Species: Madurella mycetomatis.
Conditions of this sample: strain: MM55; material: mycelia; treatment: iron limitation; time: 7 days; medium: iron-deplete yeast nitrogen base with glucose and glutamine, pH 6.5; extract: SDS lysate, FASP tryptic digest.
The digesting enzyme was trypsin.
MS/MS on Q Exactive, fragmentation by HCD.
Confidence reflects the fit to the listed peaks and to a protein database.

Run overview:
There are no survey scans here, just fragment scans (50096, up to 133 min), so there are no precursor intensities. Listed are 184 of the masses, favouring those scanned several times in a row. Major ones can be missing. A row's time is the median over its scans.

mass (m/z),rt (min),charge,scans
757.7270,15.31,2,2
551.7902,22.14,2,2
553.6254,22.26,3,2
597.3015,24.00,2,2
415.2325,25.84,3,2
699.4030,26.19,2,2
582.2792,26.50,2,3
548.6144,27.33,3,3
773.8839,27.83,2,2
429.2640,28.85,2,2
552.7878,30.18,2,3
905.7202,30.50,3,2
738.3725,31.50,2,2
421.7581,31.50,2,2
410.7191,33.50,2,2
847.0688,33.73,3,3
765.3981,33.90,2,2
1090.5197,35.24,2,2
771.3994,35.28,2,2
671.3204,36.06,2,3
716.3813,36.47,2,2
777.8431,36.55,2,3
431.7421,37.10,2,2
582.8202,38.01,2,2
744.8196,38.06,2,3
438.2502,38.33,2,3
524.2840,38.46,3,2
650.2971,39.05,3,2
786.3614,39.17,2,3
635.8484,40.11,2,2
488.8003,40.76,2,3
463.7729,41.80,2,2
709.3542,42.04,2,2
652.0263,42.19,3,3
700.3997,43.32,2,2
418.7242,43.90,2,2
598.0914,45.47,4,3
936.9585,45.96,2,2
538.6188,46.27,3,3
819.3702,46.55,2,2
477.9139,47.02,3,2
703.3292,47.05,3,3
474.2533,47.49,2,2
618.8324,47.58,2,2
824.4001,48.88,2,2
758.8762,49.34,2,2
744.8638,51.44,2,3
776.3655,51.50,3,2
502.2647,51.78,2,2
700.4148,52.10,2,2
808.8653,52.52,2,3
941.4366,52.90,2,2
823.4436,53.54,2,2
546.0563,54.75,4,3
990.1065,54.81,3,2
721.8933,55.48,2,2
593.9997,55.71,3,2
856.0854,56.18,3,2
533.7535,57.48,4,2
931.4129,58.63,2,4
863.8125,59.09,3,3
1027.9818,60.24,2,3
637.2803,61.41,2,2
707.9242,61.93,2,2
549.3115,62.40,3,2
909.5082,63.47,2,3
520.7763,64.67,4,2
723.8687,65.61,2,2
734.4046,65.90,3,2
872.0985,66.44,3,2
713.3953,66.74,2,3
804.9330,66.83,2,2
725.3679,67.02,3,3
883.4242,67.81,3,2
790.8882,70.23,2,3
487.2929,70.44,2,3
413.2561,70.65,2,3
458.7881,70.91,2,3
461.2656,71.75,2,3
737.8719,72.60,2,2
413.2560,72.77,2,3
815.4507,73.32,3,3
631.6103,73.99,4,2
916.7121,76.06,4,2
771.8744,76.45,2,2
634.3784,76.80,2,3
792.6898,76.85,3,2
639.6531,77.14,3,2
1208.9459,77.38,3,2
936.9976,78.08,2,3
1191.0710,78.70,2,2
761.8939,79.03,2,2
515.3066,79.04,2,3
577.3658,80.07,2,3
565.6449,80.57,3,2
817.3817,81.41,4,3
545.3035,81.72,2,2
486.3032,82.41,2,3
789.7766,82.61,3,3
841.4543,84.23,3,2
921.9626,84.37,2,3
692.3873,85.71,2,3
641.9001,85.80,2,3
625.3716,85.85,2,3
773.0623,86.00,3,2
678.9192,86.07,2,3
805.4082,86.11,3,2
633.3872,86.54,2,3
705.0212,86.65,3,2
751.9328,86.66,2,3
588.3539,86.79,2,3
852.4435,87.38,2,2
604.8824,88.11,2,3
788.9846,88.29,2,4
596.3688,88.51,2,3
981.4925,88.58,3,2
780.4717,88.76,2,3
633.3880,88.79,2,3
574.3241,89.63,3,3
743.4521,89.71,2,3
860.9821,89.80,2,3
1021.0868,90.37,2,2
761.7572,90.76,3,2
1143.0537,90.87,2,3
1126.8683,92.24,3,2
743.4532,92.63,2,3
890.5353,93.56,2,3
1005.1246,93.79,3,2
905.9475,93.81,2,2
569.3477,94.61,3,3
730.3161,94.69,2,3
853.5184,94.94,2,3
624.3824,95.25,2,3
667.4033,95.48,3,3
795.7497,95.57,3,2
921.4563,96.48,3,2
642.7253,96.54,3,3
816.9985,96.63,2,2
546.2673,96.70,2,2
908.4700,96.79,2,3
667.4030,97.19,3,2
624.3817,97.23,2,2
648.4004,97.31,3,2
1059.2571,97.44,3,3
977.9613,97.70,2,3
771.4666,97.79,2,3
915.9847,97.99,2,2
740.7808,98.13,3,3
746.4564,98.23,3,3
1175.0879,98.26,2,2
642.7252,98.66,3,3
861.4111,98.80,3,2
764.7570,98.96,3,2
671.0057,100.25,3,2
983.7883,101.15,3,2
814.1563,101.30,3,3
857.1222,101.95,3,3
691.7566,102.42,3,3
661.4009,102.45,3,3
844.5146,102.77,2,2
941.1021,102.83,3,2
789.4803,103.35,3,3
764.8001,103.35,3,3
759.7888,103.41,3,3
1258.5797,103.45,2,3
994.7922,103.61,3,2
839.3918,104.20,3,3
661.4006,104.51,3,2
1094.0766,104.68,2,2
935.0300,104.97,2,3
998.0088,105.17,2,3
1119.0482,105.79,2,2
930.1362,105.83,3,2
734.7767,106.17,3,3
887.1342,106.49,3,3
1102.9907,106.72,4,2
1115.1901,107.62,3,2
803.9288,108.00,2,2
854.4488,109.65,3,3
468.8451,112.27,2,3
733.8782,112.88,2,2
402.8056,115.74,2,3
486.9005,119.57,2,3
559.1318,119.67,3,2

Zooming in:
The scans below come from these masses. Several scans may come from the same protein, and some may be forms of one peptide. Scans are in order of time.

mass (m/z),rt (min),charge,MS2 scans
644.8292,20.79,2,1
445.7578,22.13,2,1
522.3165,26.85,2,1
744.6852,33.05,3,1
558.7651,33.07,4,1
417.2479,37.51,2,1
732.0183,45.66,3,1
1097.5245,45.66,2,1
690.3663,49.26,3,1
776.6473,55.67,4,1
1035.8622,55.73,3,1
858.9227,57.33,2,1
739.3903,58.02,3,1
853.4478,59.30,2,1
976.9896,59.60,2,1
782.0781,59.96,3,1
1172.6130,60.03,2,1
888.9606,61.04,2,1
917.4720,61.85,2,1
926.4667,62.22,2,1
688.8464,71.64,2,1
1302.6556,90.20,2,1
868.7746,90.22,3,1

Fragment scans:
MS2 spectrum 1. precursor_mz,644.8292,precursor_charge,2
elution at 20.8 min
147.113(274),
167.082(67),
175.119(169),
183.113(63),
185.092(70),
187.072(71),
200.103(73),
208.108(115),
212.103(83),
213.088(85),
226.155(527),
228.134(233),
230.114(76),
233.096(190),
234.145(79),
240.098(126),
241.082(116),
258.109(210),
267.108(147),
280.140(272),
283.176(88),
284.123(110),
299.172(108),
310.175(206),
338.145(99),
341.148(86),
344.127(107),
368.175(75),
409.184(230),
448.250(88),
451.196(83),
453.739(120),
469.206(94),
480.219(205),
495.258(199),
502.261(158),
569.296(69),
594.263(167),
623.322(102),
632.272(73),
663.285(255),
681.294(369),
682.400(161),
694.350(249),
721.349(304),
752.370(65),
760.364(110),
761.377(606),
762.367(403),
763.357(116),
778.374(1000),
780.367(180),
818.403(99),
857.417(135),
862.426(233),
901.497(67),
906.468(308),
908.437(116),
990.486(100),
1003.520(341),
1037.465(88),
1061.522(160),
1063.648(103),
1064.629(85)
Assigned peaks: y1 = 147.113, y2 = 310.175, y5 = 495.258, y7 = 721.349, y8 = 778.374, y9 = 906.468, y9^2 = 453.739, y10 = 1003.520, y10^2 = 502.261, b10 = 908.437, y8-18 = 760.364, PKG internal = 283.176, GPE internal = 284.123, GPEG internal = 341.148
Best candidate: GDLPKGPEGGAYK (0.99)
Source protein: 60S ribosomal protein L13 (MMYC01_210216, A0A175VQB2)

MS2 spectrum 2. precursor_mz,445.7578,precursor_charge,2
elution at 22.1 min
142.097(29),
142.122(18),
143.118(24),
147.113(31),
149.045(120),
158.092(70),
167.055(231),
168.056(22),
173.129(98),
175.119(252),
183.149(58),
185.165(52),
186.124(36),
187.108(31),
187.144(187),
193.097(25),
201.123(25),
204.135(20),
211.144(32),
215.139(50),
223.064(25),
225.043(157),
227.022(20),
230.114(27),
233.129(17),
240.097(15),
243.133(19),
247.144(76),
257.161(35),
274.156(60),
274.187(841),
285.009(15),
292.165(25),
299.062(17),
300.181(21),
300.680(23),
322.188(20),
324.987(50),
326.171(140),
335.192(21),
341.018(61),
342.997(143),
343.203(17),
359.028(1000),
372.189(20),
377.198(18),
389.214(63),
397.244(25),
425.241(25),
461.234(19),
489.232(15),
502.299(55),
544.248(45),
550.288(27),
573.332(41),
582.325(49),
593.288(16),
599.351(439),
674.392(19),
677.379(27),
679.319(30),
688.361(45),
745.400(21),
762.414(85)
Assigned peaks: y1 = 175.119, y2 = 274.187, y5 = 599.351, y5^2 = 300.181, y6 = 762.414, b2 = 292.165, b3 = 389.214, b4 = 502.299, y1-17 = 158.092, y2-17 = 257.161, y5-17 = 582.325, b2-18 = 274.156, b3-17 = 372.189, PLD internal = 326.171, PLDV internal = 425.241, YPLD internal = 489.232
Best candidate: KYPLDVR (0.99)
Source protein: Oxygen-dependent choline dehydrogenase (MMYC01_203429, A0A175W912)

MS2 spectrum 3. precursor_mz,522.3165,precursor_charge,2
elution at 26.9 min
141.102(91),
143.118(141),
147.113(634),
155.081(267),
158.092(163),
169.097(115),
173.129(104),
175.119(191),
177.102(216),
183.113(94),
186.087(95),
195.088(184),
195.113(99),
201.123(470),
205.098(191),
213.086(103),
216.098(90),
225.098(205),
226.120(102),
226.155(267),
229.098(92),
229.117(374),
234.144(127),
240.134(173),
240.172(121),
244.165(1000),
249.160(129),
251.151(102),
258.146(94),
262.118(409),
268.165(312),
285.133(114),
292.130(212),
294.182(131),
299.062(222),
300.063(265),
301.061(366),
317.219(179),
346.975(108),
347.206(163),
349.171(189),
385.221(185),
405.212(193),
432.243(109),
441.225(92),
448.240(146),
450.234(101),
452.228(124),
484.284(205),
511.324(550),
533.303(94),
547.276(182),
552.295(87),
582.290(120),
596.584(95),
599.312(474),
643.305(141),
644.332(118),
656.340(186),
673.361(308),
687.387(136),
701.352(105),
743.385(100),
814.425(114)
Assigned peaks: y1 = 147.113, y2 = 244.165, y5 = 511.324, b4 = 533.303, b6 = 687.387, y2-18 = 226.155, b2-17 = 240.134, LPG internal = 268.165, QYL internal = 405.212
Best candidate: KQYLPGLPK (0.35)
Source protein: Oxygen-dependent choline dehydrogenase (MMYC01_203429, A0A175W912), if the peptide is right

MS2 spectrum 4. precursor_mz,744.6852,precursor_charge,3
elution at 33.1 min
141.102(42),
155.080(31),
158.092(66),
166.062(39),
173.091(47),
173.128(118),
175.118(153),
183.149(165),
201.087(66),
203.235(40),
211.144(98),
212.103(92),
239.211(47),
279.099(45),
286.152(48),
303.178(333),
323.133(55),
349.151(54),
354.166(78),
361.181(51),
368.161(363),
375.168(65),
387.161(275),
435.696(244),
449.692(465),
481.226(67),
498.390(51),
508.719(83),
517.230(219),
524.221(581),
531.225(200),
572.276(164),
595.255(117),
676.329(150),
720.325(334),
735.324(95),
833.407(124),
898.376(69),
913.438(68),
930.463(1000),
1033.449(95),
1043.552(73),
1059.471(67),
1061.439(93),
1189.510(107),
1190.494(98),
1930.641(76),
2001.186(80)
Assigned peaks: y1 = 175.118, y3 = 303.178, y7 = 720.325, y8 = 833.407, y9 = 930.463, y10 = 1043.552, b3 = 387.161, b4 = 524.221, b6 = 735.324, b6^2 = 368.161, b7 = 898.376, b7^2 = 449.692, b8 = 1061.439, b8^2 = 531.225, b9 = 1189.510, b9^2 = 595.255, y1-17 = 158.092, y3-17 = 286.152, y9-17 = 913.438, a8 = 1033.449, IP-28 internal = 183.149, IP internal = 211.144, PN internal = 212.103, PNY internal = 375.168
Best candidate: RDDHPNYYQIPISTNDGAR (0.99)
Source protein: Oxygen-dependent choline dehydrogenase (MMYC01_203429, A0A175W912)

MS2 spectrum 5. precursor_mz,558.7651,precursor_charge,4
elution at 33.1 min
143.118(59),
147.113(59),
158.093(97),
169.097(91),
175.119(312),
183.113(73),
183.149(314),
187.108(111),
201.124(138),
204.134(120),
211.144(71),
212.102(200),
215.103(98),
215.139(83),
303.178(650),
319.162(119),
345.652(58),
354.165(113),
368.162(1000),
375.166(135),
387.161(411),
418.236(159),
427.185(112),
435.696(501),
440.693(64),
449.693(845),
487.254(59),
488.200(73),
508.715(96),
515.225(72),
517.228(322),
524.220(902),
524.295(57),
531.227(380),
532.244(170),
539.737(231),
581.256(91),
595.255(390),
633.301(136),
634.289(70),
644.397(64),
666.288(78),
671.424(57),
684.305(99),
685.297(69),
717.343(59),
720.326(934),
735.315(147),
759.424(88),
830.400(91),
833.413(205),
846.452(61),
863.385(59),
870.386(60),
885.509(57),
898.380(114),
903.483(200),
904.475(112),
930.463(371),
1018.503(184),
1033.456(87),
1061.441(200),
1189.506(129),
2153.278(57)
The same neutral mass as scan 4, at another charge and at about the same time. Recurring here: scan 4's b8^2, b9, b9^2, y1, y3, y7, y8 and y9.
Assigned peaks: y1 = 175.119, y3 = 303.178, y5 = 532.244, y6 = 633.301, y7 = 720.326, y8 = 833.413, y9 = 930.463, b3 = 387.161, b4 = 524.220, b6 = 735.315, b6^2 = 368.162, b7 = 898.380, b7^2 = 449.693, b8 = 1061.441, b8^2 = 531.227, b9 = 1189.506, b9^2 = 595.255, y1-17 = 158.093, y5-17 = 515.225, b7-18^2 = 440.693, a7 = 870.386, IS-18 internal = 183.113, IP-28 internal = 183.149, IS internal = 201.124, IP internal = 211.144, PN internal = 212.102, PNY internal = 375.166, PNYYQ internal = 666.288
Best candidate: RDDHPNYYQIPISTNDGAR (0.99)
Source protein: Oxygen-dependent choline dehydrogenase (MMYC01_203429, A0A175W912)

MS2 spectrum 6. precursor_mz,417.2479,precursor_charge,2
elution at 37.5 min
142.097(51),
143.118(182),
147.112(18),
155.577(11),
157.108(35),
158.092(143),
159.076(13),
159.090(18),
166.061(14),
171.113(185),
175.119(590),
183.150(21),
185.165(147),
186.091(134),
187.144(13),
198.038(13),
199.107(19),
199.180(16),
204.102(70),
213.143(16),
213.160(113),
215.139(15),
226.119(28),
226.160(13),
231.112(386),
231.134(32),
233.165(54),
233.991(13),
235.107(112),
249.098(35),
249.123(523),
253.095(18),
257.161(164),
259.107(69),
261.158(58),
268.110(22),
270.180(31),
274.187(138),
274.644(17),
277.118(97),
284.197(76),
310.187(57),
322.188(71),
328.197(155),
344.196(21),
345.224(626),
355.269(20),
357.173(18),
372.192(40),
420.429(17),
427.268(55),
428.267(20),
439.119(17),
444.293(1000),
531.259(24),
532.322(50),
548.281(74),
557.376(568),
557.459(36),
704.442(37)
Assigned peaks: y1 = 175.119, y2 = 274.187, y3 = 345.224, y4 = 444.293, y5 = 557.376, y6 = 704.442, b2 = 277.118, y1-18 = 157.108, y1-17 = 158.092, y2-17 = 257.161, y3-17 = 328.197, y4-17 = 427.268, b2-18 = 259.107, b3-18 = 372.192, a2 = 249.123, VA-28 internal = 143.118, VA internal = 171.113, IV-28 internal = 185.165, IV internal = 213.160, FI-28 internal = 233.165, FI internal = 261.158, VAV internal = 270.180, IVA internal = 284.197
Best candidate: EFIVAVR (0.99)
Source protein: Oxygen-dependent choline dehydrogenase (MMYC01_203429, A0A175W912)

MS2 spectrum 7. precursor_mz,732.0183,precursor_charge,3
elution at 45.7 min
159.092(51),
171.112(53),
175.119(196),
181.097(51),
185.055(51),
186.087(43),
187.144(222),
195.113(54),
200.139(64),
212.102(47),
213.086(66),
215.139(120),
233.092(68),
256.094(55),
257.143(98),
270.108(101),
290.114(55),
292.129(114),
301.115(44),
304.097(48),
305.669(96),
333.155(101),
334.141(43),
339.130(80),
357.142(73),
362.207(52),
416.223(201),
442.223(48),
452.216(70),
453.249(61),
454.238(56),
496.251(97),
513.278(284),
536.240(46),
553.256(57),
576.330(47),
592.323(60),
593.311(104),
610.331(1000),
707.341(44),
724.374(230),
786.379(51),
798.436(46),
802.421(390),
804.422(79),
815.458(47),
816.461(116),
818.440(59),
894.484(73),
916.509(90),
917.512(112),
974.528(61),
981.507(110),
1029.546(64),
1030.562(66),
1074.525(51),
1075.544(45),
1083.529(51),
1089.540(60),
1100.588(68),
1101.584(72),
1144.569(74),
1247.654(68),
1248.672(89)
Assigned peaks: y1 = 175.119, y4 = 416.223, y5 = 513.278, y5^2 = 257.143, y6 = 610.331, y6^2 = 305.669, y7 = 724.374, y9 = 894.484, y10 = 981.507, y11 = 1144.569, y5-17 = 496.251, y6-18 = 592.323, y7-17 = 707.341, b3-18 = 334.141, GL internal = 171.112, PP internal = 195.113, NP internal = 212.102, PD internal = 213.086, PDG internal = 270.108, YQ internal = 292.129, PDGS internal = 357.142
Best candidate: TSYQTPDGSIYSGLNPPPGSR (0.90)
Source protein: Oxygen-dependent choline dehydrogenase (MMYC01_203429, A0A175W912)

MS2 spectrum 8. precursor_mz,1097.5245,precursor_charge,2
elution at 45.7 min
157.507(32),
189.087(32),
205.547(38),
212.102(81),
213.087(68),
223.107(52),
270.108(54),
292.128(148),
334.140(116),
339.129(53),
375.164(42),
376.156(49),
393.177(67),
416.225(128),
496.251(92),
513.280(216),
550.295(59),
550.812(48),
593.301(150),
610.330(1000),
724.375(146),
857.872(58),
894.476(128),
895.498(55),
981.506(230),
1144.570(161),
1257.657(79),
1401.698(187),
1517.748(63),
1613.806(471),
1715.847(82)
Same neutral mass as scan 7, in a different charge state and at about the same time. Shared peaks include scan 7's y4, y5, y6, y7, y9, y10 and y11.
Assigned peaks: y4 = 416.225, y5 = 513.280, y6 = 610.330, y7 = 724.375, y9 = 894.476, y10 = 981.506, y11 = 1144.570, y12 = 1257.657, y14 = 1401.698, y16 = 1613.806, b2 = 189.087, y5-17 = 496.251, y6-17 = 593.301, b3-18 = 334.140, NP internal = 212.102, PD internal = 213.087, PDG internal = 270.108, YQ internal = 292.128, YQT-18 internal = 375.164, YQT internal = 393.177
Best candidate: TSYQTPDGSIYSGLNPPPGSR (0.99)
Source protein: Oxygen-dependent choline dehydrogenase (MMYC01_203429, A0A175W912)

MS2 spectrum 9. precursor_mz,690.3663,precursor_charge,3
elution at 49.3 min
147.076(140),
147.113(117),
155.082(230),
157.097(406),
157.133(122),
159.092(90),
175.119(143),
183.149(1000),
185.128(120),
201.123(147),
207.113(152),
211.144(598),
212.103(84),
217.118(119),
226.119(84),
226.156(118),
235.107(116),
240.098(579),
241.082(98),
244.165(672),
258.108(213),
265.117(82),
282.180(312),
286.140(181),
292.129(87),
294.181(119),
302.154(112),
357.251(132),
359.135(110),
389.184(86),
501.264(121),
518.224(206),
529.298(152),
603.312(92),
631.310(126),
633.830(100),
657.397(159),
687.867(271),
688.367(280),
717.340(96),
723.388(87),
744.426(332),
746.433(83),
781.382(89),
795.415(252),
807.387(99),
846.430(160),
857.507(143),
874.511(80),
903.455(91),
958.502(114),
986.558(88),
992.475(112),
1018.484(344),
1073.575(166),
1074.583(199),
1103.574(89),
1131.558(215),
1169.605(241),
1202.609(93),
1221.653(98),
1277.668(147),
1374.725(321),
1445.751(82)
Assigned peaks: y1 = 147.113, y2 = 244.165, y3 = 357.251, y5 = 529.298, y6 = 657.397, y7 = 744.426, y8 = 857.507, y9 = 986.558, y10 = 1073.575, y12 = 1277.668, y13 = 1374.725, y13^2 = 687.867, y14 = 1445.751, y14^2 = 723.388, b2 = 157.097, b3 = 286.140, y2-18 = 226.156, APG internal = 226.119, PIA internal = 282.180, GFS internal = 292.129, PGFS internal = 389.184, PGFSE internal = 518.224, PGFSEI internal = 631.310, y13^2 M+1 = 688.367, y10 M+1 = 1074.583
Best candidate: GVEQPIAPGFSEISKGDLPK (0.99)
Source protein: 60S ribosomal protein L13 (MMYC01_210216, A0A175VQB2)

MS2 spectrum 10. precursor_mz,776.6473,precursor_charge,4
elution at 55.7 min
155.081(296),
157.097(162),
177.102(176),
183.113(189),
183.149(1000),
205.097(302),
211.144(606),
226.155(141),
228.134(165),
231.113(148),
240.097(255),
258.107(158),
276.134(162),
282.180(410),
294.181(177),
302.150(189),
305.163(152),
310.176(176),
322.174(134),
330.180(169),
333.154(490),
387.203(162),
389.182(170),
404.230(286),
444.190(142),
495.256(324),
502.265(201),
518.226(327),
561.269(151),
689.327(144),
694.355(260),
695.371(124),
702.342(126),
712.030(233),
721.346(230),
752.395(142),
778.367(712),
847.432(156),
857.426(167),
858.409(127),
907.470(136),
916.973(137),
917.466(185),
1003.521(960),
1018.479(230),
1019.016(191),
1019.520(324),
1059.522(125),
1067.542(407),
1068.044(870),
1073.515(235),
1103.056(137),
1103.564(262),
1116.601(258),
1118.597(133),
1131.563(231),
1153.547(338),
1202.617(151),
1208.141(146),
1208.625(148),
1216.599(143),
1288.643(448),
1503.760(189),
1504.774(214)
Relative to scan 1, the neutral mass is about 1814.92 Da heavier. Recurring here: that scan's y2, y5, y7, y8, y10 and y10^2.
Assigned peaks: y2 = 310.176, y5 = 495.256, y7 = 721.346, y8 = 778.367, y10 = 1003.521, y10^2 = 502.265, y11 = 1116.601, y13 = 1288.643, y15 = 1503.760, y15^2 = 752.395, y18^2 = 916.973, y20^2 = 1019.016, y21^3 = 712.030, y22^2 = 1103.056, y24^2 = 1208.141, b3 = 276.134, b4 = 333.154, b6 = 561.269, b7 = 689.327, b11 = 1067.542, a4 = 305.163, PIA internal = 282.180, PGF internal = 302.150, PGFS internal = 389.182, PGFSE internal = 518.226, y20^2 M+1 = 1019.520, y22^2 M+1 = 1103.564, y15 M+1 = 1504.774
Best candidate: GAFGVEQPIAPGFSEISKGDLPKGPEGGAYK (0.99)
Source protein: 60S ribosomal protein L13 (MMYC01_210216, A0A175VQB2)

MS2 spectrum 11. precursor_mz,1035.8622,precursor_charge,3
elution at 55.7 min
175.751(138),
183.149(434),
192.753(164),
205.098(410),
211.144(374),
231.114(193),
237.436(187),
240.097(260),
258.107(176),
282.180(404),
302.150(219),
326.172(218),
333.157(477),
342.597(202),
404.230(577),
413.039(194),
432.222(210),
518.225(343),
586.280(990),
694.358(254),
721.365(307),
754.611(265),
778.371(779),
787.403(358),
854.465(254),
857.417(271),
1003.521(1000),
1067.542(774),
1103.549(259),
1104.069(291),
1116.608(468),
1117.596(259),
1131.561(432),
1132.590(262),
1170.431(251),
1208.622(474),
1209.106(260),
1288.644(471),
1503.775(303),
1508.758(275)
Assigned peaks: y8 = 778.371, y10 = 1003.521, y11 = 1116.608, y13 = 1288.644, y15 = 1503.775, y21^2 = 1067.542, b4 = 333.157, b5 = 432.222, a5 = 404.230, PIA internal = 282.180, PGF internal = 302.150, DLP internal = 326.172, PGFSE internal = 518.225
Best candidate: GAFGVEQ[+0.9840]PIAPGFSEISKGDLPKGPEGGAYK with an M+1 precursor (0.65); else GAFGVEQPIAPGFSEISKGDLPKGPEGGAYK with an M+2 precursor (0.20)
Source protein: 60S ribosomal protein L13 (MMYC01_210216, A0A175VQB2)

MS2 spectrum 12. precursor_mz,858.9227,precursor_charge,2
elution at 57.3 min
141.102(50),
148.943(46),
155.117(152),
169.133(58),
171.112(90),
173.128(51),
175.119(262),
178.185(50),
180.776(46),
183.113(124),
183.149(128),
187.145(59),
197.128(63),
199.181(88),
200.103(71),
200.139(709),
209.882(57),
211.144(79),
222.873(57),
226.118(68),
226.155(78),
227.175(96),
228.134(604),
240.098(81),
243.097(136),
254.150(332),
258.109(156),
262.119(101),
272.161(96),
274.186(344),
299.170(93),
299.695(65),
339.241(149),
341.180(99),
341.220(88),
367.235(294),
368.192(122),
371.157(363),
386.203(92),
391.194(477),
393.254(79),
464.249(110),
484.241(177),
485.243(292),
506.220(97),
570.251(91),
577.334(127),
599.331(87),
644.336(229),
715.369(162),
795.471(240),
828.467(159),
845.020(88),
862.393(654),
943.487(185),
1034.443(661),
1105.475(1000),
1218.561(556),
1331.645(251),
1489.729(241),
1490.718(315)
Assigned peaks: y1 = 175.119, y3 = 391.194, y4 = 506.220, y7 = 862.393, y9 = 1034.443, y10 = 1105.475, y11 = 1218.561, y12 = 1331.645, y14 = 1489.729, b2 = 228.134, b4 = 386.203, b4-18 = 368.192, a2 = 200.139, IG internal = 171.112, LL-28 internal = 199.181, LL internal = 227.175, IGT-18 internal = 254.150, IGT internal = 272.161
Best candidate: NIGTLLAGDLNEDSER (0.99)
Source protein: Oxygen-dependent choline dehydrogenase (MMYC01_203429, A0A175W912)

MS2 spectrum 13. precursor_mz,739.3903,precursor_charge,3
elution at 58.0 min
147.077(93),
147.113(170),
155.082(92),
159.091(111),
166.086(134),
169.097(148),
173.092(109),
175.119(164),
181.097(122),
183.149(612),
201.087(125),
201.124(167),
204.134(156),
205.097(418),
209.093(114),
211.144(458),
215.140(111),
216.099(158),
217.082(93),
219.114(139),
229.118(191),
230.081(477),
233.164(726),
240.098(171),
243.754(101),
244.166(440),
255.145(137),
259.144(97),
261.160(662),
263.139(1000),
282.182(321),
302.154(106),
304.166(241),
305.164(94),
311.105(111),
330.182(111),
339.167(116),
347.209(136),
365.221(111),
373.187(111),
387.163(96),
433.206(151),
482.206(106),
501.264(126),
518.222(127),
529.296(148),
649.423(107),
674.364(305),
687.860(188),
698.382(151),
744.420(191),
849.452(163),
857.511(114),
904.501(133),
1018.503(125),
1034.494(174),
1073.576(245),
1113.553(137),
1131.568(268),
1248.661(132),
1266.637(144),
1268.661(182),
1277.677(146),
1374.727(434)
Relative to scan 9, the neutral mass is about 147.07 Da heavier. The peaks in common include that scan's y2, y5, y7, y8, y10, y12, y13 and y13^2. Shifted by that mass: scan 9's b2 to 304.166 (b3 here), b3 to 433.206 (b4 here).
Assigned peaks: y1 = 147.113, y2 = 244.166, y5 = 529.296, y7 = 744.420, y8 = 857.511, y10 = 1073.576, y12 = 1277.677, y13 = 1374.727, y13^2 = 687.860, b2 = 205.097, b3 = 304.166, b4 = 433.206, PIA internal = 282.182, APGF internal = 373.187, PGFSE internal = 518.222
Best candidate: FGVEQPIAPGFSEISKGDLPK (0.99)
Source protein: 60S ribosomal protein L13 (MMYC01_210216, A0A175VQB2)

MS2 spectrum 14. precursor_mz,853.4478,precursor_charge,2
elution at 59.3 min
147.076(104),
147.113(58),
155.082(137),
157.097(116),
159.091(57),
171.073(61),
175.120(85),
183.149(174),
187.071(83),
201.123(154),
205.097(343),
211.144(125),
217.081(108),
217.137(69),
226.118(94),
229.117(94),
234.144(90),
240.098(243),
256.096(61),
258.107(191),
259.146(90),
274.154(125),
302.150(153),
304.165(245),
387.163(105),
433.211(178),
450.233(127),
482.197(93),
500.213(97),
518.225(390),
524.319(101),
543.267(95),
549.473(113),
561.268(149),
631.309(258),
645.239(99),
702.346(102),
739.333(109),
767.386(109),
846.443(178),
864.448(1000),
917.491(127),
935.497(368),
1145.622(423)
Relative to scan 13, the neutral mass is about 510.27 Da lighter. Shared peaks include that scan's b2, b3, b4 and y1. Shifted by that mass: scan 13's y13 to 864.448 (y8 here).
Assigned peaks: y1 = 147.113, y2 = 234.144, y7 = 767.386, y8 = 864.448, y9 = 935.497, y11 = 1145.622, b2 = 205.097, b3 = 304.165, b4 = 433.211, b5 = 561.268, y8-18 = 846.443, PG internal = 155.082, GV internal = 157.097, PI-28 internal = 183.149, IS internal = 201.123, PI internal = 211.144, SE internal = 217.081, QP internal = 226.118, VE internal = 229.117, EQ-18 internal = 240.098, EQ internal = 258.107, PGF internal = 302.150, PGFSE internal = 518.225, PGFSEI internal = 631.309
Best candidate: FGVEQPIAPGFSEISK (0.90)
Source protein: 60S ribosomal protein L13 (MMYC01_210216, A0A175VQB2)

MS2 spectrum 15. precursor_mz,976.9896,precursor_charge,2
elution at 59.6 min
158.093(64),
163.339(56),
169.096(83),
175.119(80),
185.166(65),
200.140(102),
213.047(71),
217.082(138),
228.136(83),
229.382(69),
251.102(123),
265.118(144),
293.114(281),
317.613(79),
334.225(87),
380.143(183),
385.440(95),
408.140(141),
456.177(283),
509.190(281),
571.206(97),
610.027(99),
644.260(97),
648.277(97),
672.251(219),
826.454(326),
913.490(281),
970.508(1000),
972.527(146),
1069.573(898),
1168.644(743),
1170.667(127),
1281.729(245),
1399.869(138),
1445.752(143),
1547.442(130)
Assigned peaks: y1 = 175.119, y10 = 826.454, y11 = 913.490, y12 = 970.508, y13 = 1069.573, y14 = 1168.644, y15 = 1281.729, b2 = 217.082, b3 = 380.143, b4 = 509.190, b5 = 672.251, y1-17 = 158.093, a5 = 644.260, YE-28 internal = 265.118, YE internal = 293.114, DYE internal = 408.140, YEY internal = 456.177, DYEY internal = 571.206
Best candidate: TDYEYIVVGSGAGGGPLAAR (0.99)
Source protein: Oxygen-dependent choline dehydrogenase (MMYC01_203429, A0A175W912)

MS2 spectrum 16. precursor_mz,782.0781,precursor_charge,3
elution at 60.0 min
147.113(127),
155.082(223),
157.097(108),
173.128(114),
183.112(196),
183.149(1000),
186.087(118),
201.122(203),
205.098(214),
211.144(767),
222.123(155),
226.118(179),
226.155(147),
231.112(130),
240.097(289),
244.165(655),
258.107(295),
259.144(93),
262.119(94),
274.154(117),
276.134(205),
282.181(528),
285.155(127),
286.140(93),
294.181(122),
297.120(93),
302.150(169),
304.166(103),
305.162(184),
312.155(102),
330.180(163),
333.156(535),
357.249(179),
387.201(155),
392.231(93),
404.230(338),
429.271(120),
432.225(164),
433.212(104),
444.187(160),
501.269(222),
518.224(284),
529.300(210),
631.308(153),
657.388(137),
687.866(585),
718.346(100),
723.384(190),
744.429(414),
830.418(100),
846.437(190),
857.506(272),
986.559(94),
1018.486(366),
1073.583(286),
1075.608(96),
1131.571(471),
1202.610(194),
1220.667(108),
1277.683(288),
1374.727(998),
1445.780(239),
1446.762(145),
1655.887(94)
Against scan 13, the neutral mass is about 128.06 Da heavier. Shared peaks include that scan's y2, y5, y7, y8, y10, y12, y13 and y13^2. Shifted by that mass: scan 13's b2 to 333.156 (b4 here), b3 to 432.225 (b5 here).
Assigned peaks: y1 = 147.113, y2 = 244.165, y3 = 357.249, y5 = 529.300, y6 = 657.388, y7 = 744.429, y8 = 857.506, y9 = 986.559, y10 = 1073.583, y11 = 1220.667, y12 = 1277.683, y13 = 1374.727, y13^2 = 687.866, y14 = 1445.780, y14^2 = 723.384, y16 = 1655.887, b3 = 276.134, b4 = 333.156, b5 = 432.225, y2-18 = 226.155, a4 = 305.162, a5 = 404.230, APG internal = 226.118, PIA internal = 282.181, GVE internal = 286.140, PGF internal = 302.150, FGV internal = 304.166, PGFSE internal = 518.224, PGFSEI internal = 631.308
Best candidate: GAFGVEQPIAPGFSEISKGDLPK (0.99)
Source protein: 60S ribosomal protein L13 (MMYC01_210216, A0A175VQB2)

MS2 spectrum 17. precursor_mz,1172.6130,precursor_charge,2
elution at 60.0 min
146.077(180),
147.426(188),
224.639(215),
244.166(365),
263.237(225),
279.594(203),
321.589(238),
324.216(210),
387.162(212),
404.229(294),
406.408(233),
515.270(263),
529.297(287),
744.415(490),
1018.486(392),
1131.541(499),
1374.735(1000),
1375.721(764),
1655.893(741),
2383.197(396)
The same neutral mass as scan 16, in a different charge state and at about the same time. Shared peaks include that scan's y2, y5, y7, y13 and y16.
Assigned peaks: y2 = 244.166, y5 = 529.297, y7 = 744.415, y13 = 1374.735, y16 = 1655.893
Best candidate: GAFGVEQPIAPGFSEISKGDLPK (0.60)
Source protein: 60S ribosomal protein L13 (MMYC01_210216, A0A175VQB2), if the peptide is right

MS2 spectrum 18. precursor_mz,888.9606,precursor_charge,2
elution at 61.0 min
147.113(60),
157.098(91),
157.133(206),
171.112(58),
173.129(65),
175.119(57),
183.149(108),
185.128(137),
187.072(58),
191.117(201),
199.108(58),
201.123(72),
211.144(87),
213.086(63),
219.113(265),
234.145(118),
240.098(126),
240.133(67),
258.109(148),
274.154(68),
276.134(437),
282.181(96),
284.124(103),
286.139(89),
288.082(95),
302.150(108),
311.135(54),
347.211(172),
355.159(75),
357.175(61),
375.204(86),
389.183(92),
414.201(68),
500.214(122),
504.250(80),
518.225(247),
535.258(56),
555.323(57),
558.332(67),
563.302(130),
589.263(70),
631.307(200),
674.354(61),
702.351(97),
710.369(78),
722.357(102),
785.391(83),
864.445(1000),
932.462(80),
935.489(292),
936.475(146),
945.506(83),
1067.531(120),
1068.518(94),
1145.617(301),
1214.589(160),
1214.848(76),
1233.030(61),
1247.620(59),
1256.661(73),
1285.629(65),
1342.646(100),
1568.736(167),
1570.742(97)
Against scan 14, the neutral mass is about 71.03 Da heavier. Recurring here: scan 14's y1, y2, y8, y9 and y11. Moved by the same mass: scan 14's b4 to 504.250 (b5 here).
Assigned peaks: y1 = 147.113, y2 = 234.145, y5 = 563.302, y6 = 710.369, y8 = 864.445, y9 = 935.489, y11 = 1145.617, b2 = 219.113, b3 = 276.134, b4 = 375.204, b5 = 504.250, y12-17 = 1256.661, a2 = 191.117, GV internal = 157.098, IA-28 internal = 157.133, IS-28 internal = 173.129, PI-28 internal = 183.149, IA internal = 185.128, IS internal = 201.123, PI internal = 211.144, EQ-18 internal = 240.098, EQ internal = 258.109, PIA internal = 282.181, GVE internal = 286.139, PGF internal = 302.150, EQP internal = 355.159, VEQ internal = 357.175, PGFS internal = 389.183, GVEQ internal = 414.201, PGFSE internal = 518.225, PGFSEI internal = 631.307
Best candidate: AFGVEQPIAPGFSEISK (0.99)
Source protein: 60S ribosomal protein L13 (MMYC01_210216, A0A175VQB2)

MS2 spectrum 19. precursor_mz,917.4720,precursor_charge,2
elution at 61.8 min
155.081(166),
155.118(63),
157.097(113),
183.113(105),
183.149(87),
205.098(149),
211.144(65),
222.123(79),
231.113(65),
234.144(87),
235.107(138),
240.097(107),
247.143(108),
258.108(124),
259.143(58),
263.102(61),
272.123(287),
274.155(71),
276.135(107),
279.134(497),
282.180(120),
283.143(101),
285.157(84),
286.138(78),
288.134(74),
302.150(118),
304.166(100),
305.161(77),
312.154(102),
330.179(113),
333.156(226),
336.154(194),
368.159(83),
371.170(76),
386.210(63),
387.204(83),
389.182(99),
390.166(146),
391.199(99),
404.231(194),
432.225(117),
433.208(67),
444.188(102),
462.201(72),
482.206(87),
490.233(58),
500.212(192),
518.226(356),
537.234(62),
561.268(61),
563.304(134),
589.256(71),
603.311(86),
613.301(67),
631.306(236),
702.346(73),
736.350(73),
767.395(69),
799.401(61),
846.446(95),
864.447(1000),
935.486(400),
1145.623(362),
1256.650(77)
Compared with scan 18, the neutral mass is about 57.02 Da heavier. Recurring here: that scan's y2, y5, y8, y9 and y11. Shifted by that mass: scan 18's b2 to 276.135 (b3 here), b3 to 333.156 (b4 here), b4 to 432.225 (b5 here), b5 to 561.268 (b6 here), y6 to 767.395 (y7 here).
Assigned peaks: y2 = 234.144, y5 = 563.304, y7 = 767.395, y8 = 864.447, y9 = 935.486, y11 = 1145.623, b3 = 276.135, b4 = 333.156, b5 = 432.225, b6 = 561.268, y12-17 = 1256.650, a4 = 305.161, a5 = 404.231, PIA internal = 282.180, GVE internal = 286.138, PGF internal = 302.150, FGV internal = 304.166, PGFS internal = 389.182, FGVE internal = 433.208, PGFSE internal = 518.226, PGFSEI internal = 631.306
Best candidate: GAFGVEQPIAPGFSEISK (0.99)
Source protein: 60S ribosomal protein L13 (MMYC01_210216, A0A175VQB2)

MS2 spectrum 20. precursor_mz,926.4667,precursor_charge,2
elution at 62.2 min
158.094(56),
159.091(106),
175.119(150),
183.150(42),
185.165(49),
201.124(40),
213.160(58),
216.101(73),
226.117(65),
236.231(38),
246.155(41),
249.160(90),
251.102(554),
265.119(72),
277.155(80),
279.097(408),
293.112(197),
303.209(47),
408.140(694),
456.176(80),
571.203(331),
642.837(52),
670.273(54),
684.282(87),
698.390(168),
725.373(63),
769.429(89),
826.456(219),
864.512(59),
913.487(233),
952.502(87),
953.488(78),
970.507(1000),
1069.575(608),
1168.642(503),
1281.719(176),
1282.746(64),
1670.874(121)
Against scan 15, this peptide measures about 101.05 Da lighter. Shared peaks include that scan's y1, y10, y11, y12, y13, y14 and y15. Shifted by that mass: scan 15's b3 to 279.097 (b2 here), b4 to 408.140 (b3 here), b5 to 571.203 (b4 here).
Assigned peaks: y1 = 175.119, y2 = 246.155, y8 = 698.390, y9 = 769.429, y10 = 826.456, y11 = 913.487, y12 = 970.507, y13 = 1069.575, y14 = 1168.642, y15 = 1281.719, b2 = 279.097, b3 = 408.140, b4 = 571.203, b5 = 684.282, y1-17 = 158.094, y12-18 = 952.502, y12-17 = 953.488, a2 = 251.102, IV-28 internal = 185.165, IV internal = 213.160, YI-28 internal = 249.160, YE-28 internal = 265.119, YI internal = 277.155, YE internal = 293.112, YEY internal = 456.176
Best candidate: DYEYIVVGSGAGGGPLAAR (0.99)
Source protein: Oxygen-dependent choline dehydrogenase (MMYC01_203429, A0A175W912)

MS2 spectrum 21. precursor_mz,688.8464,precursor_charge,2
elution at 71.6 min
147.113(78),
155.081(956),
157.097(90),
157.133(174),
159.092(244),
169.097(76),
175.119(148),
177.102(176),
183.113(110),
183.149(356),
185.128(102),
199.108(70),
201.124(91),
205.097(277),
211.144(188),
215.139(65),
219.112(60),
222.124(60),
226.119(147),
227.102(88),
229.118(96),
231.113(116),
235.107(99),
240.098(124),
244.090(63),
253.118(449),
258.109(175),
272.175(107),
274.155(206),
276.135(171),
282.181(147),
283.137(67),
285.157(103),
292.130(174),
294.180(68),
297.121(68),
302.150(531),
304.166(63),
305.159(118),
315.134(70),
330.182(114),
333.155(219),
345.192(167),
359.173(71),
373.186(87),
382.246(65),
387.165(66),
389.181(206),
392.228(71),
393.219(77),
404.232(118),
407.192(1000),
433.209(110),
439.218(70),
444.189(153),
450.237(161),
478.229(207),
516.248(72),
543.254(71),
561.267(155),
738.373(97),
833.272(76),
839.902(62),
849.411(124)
Compared with scan 19, the neutral mass is about 457.25 Da lighter. The peaks in common include that scan's b3, b4 and b6. Moved by the same mass: that scan's y8 to 407.192 (y4 here), y9 to 478.229 (y5 here).
Assigned peaks: y2 = 253.118, y4 = 407.192, y5 = 478.229, b3 = 276.135, b4 = 333.155, b6 = 561.267, y2-18 = 235.107, y3-18 = 292.130, y4-18 = 389.181, b6-18 = 543.254, a4 = 305.159, APG internal = 226.119, PIA internal = 282.181, PGF internal = 302.150, FGV internal = 304.166, APGF internal = 373.186, FGVE internal = 433.209
Best candidate: GAFGVEQPIAPGFS (0.90)
Source protein: 60S ribosomal protein L13 (MMYC01_210216, A0A175VQB2)

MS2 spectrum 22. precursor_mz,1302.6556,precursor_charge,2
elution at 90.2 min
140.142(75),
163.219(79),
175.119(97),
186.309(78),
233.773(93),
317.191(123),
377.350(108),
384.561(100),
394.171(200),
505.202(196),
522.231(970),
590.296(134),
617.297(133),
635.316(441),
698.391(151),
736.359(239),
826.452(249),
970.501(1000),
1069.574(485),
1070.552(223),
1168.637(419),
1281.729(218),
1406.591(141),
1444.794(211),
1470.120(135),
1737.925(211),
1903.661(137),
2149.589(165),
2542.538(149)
Against scan 15, this peptide measures about 651.33 Da heavier. Shared peaks include that scan's y1, y10, y12, y13, y14 and y15.
Assigned peaks: y1 = 175.119, y3 = 317.191, y8 = 698.391, y10 = 826.452, y12 = 970.501, y13 = 1069.574, y14 = 1168.637, y15 = 1281.729, y16 = 1444.794, b4-17 = 394.171, b5-17 = 522.231, b6-17 = 635.316, b7-17 = 736.359
Best candidate: QPANQLTDYEYIVVGSGAGGGPLAAR (0.90)
Source protein: Oxygen-dependent choline dehydrogenase (MMYC01_203429, A0A175W912)

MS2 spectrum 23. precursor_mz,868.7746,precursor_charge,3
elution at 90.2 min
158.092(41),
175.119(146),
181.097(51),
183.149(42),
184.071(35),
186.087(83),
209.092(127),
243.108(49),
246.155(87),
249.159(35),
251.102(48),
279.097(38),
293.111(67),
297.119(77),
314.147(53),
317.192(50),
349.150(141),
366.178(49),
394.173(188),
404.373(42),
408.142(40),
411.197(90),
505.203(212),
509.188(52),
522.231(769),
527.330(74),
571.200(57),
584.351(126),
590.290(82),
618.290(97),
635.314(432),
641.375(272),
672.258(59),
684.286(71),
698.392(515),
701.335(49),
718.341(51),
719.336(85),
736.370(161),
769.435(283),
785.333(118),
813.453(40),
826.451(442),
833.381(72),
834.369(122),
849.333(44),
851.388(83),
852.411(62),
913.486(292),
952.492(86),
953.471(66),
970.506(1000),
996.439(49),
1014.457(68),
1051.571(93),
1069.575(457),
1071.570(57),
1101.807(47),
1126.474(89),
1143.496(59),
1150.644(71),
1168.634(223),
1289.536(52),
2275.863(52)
Same neutral mass as scan 22, at another charge and at about the same time. Recurring here: that scan's y1, y3, y8, y10, y12, y13 and y14.
Assigned peaks: y1 = 175.119, y2 = 246.155, y3 = 317.192, y5 = 527.330, y6 = 584.351, y7 = 641.375, y8 = 698.392, y9 = 769.435, y10 = 826.451, y11 = 913.486, y12 = 970.506, y13 = 1069.575, y14 = 1168.634, b4 = 411.197, y1-17 = 158.092, y12-18 = 952.492, y12-17 = 953.471, y13-18 = 1051.571, y14-18 = 1150.644, b2-17 = 209.092, b4-17 = 394.173, b5-17 = 522.231, b6-17 = 635.314, b7-17 = 736.370, b8-17 = 851.388, b9-17 = 1014.457, b10-17 = 1143.496, AN internal = 186.087, NQ internal = 243.108, DY-28 internal = 251.102, DY internal = 279.097, YE internal = 293.111, ANQ internal = 314.147, DYE internal = 408.142, TDYE internal = 509.188, DYEY internal = 571.200
Best candidate: QPANQLTDYEYIVVGSGAGGGPLAAR (0.99)
Source protein: Oxygen-dependent choline dehydrogenase (MMYC01_203429, A0A175W912)

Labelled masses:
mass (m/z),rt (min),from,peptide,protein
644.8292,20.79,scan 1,GDLPKGPEGGAYK,60S ribosomal protein L13 (A0A175VQB2)
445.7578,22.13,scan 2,KYPLDVR,Oxygen-dependent choline dehydrogenase (A0A175W912)
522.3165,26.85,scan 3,KQYLPGLPK (only a guess),"Oxygen-dependent choline dehydrogenase (A0A175W912), if the peptide is right"
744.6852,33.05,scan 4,RDDHPNYYQIPISTNDGAR,Oxygen-dependent choline dehydrogenase (A0A175W912)
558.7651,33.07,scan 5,RDDHPNYYQIPISTNDGAR,Oxygen-dependent choline dehydrogenase (A0A175W912)
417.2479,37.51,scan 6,EFIVAVR,Oxygen-dependent choline dehydrogenase (A0A175W912)
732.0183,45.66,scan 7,TSYQTPDGSIYSGLNPPPGSR,Oxygen-dependent choline dehydrogenase (A0A175W912)
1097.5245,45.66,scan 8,TSYQTPDGSIYSGLNPPPGSR,Oxygen-dependent choline dehydrogenase (A0A175W912)
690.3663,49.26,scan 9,GVEQPIAPGFSEISKGDLPK,60S ribosomal protein L13 (A0A175VQB2)
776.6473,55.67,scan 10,GAFGVEQPIAPGFSEISKGDLPKGPEGGAYK,60S ribosomal protein L13 (A0A175VQB2)
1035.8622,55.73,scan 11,GAFGVEQ[+0.9840]PIAPGFSEISKGDLPKGPEGGAYK with an M+1 precursor (uncertain),60S ribosomal protein L13 (A0A175VQB2)
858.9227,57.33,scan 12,NIGTLLAGDLNEDSER,Oxygen-dependent choline dehydrogenase (A0A175W912)
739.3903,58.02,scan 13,FGVEQPIAPGFSEISKGDLPK,60S ribosomal protein L13 (A0A175VQB2)
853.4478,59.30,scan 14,FGVEQPIAPGFSEISK,60S ribosomal protein L13 (A0A175VQB2)
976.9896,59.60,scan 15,TDYEYIVVGSGAGGGPLAAR,Oxygen-dependent choline dehydrogenase (A0A175W912)
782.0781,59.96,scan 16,GAFGVEQPIAPGFSEISKGDLPK,60S ribosomal protein L13 (A0A175VQB2)
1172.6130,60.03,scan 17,GAFGVEQPIAPGFSEISKGDLPK (uncertain),"60S ribosomal protein L13 (A0A175VQB2), if the peptide is right"
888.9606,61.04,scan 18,AFGVEQPIAPGFSEISK,60S ribosomal protein L13 (A0A175VQB2)
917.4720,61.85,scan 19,GAFGVEQPIAPGFSEISK,60S ribosomal protein L13 (A0A175VQB2)
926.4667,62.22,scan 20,DYEYIVVGSGAGGGPLAAR,Oxygen-dependent choline dehydrogenase (A0A175W912)
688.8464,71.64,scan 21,GAFGVEQPIAPGFS,60S ribosomal protein L13 (A0A175VQB2)
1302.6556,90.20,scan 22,QPANQLTDYEYIVVGSGAGGGPLAAR,Oxygen-dependent choline dehydrogenase (A0A175W912)
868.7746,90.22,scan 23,QPANQLTDYEYIVVGSGAGGGPLAAR,Oxygen-dependent choline dehydrogenase (A0A175W912)

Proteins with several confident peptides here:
- Scans 1, 9, 10, 11, 13, 14, 16, 18, 19 and 21: 9 peptides of 60S ribosomal protein L13 (MMYC01_210216, A0A175VQB2). These scans cover residues 152-182 of its 212 residues. Scan 17 may belong here too.
- Scans 2, 4, 5, 6, 7, 8, 12, 15, 20, 22 and 23: 8 peptides of Oxygen-dependent choline dehydrogenase (MMYC01_203429, A0A175W912). These scans cover residues 19-44, 103-123, 233-267, 272-278 and 288-294 of its 661 residues. Scan 3 may belong here too.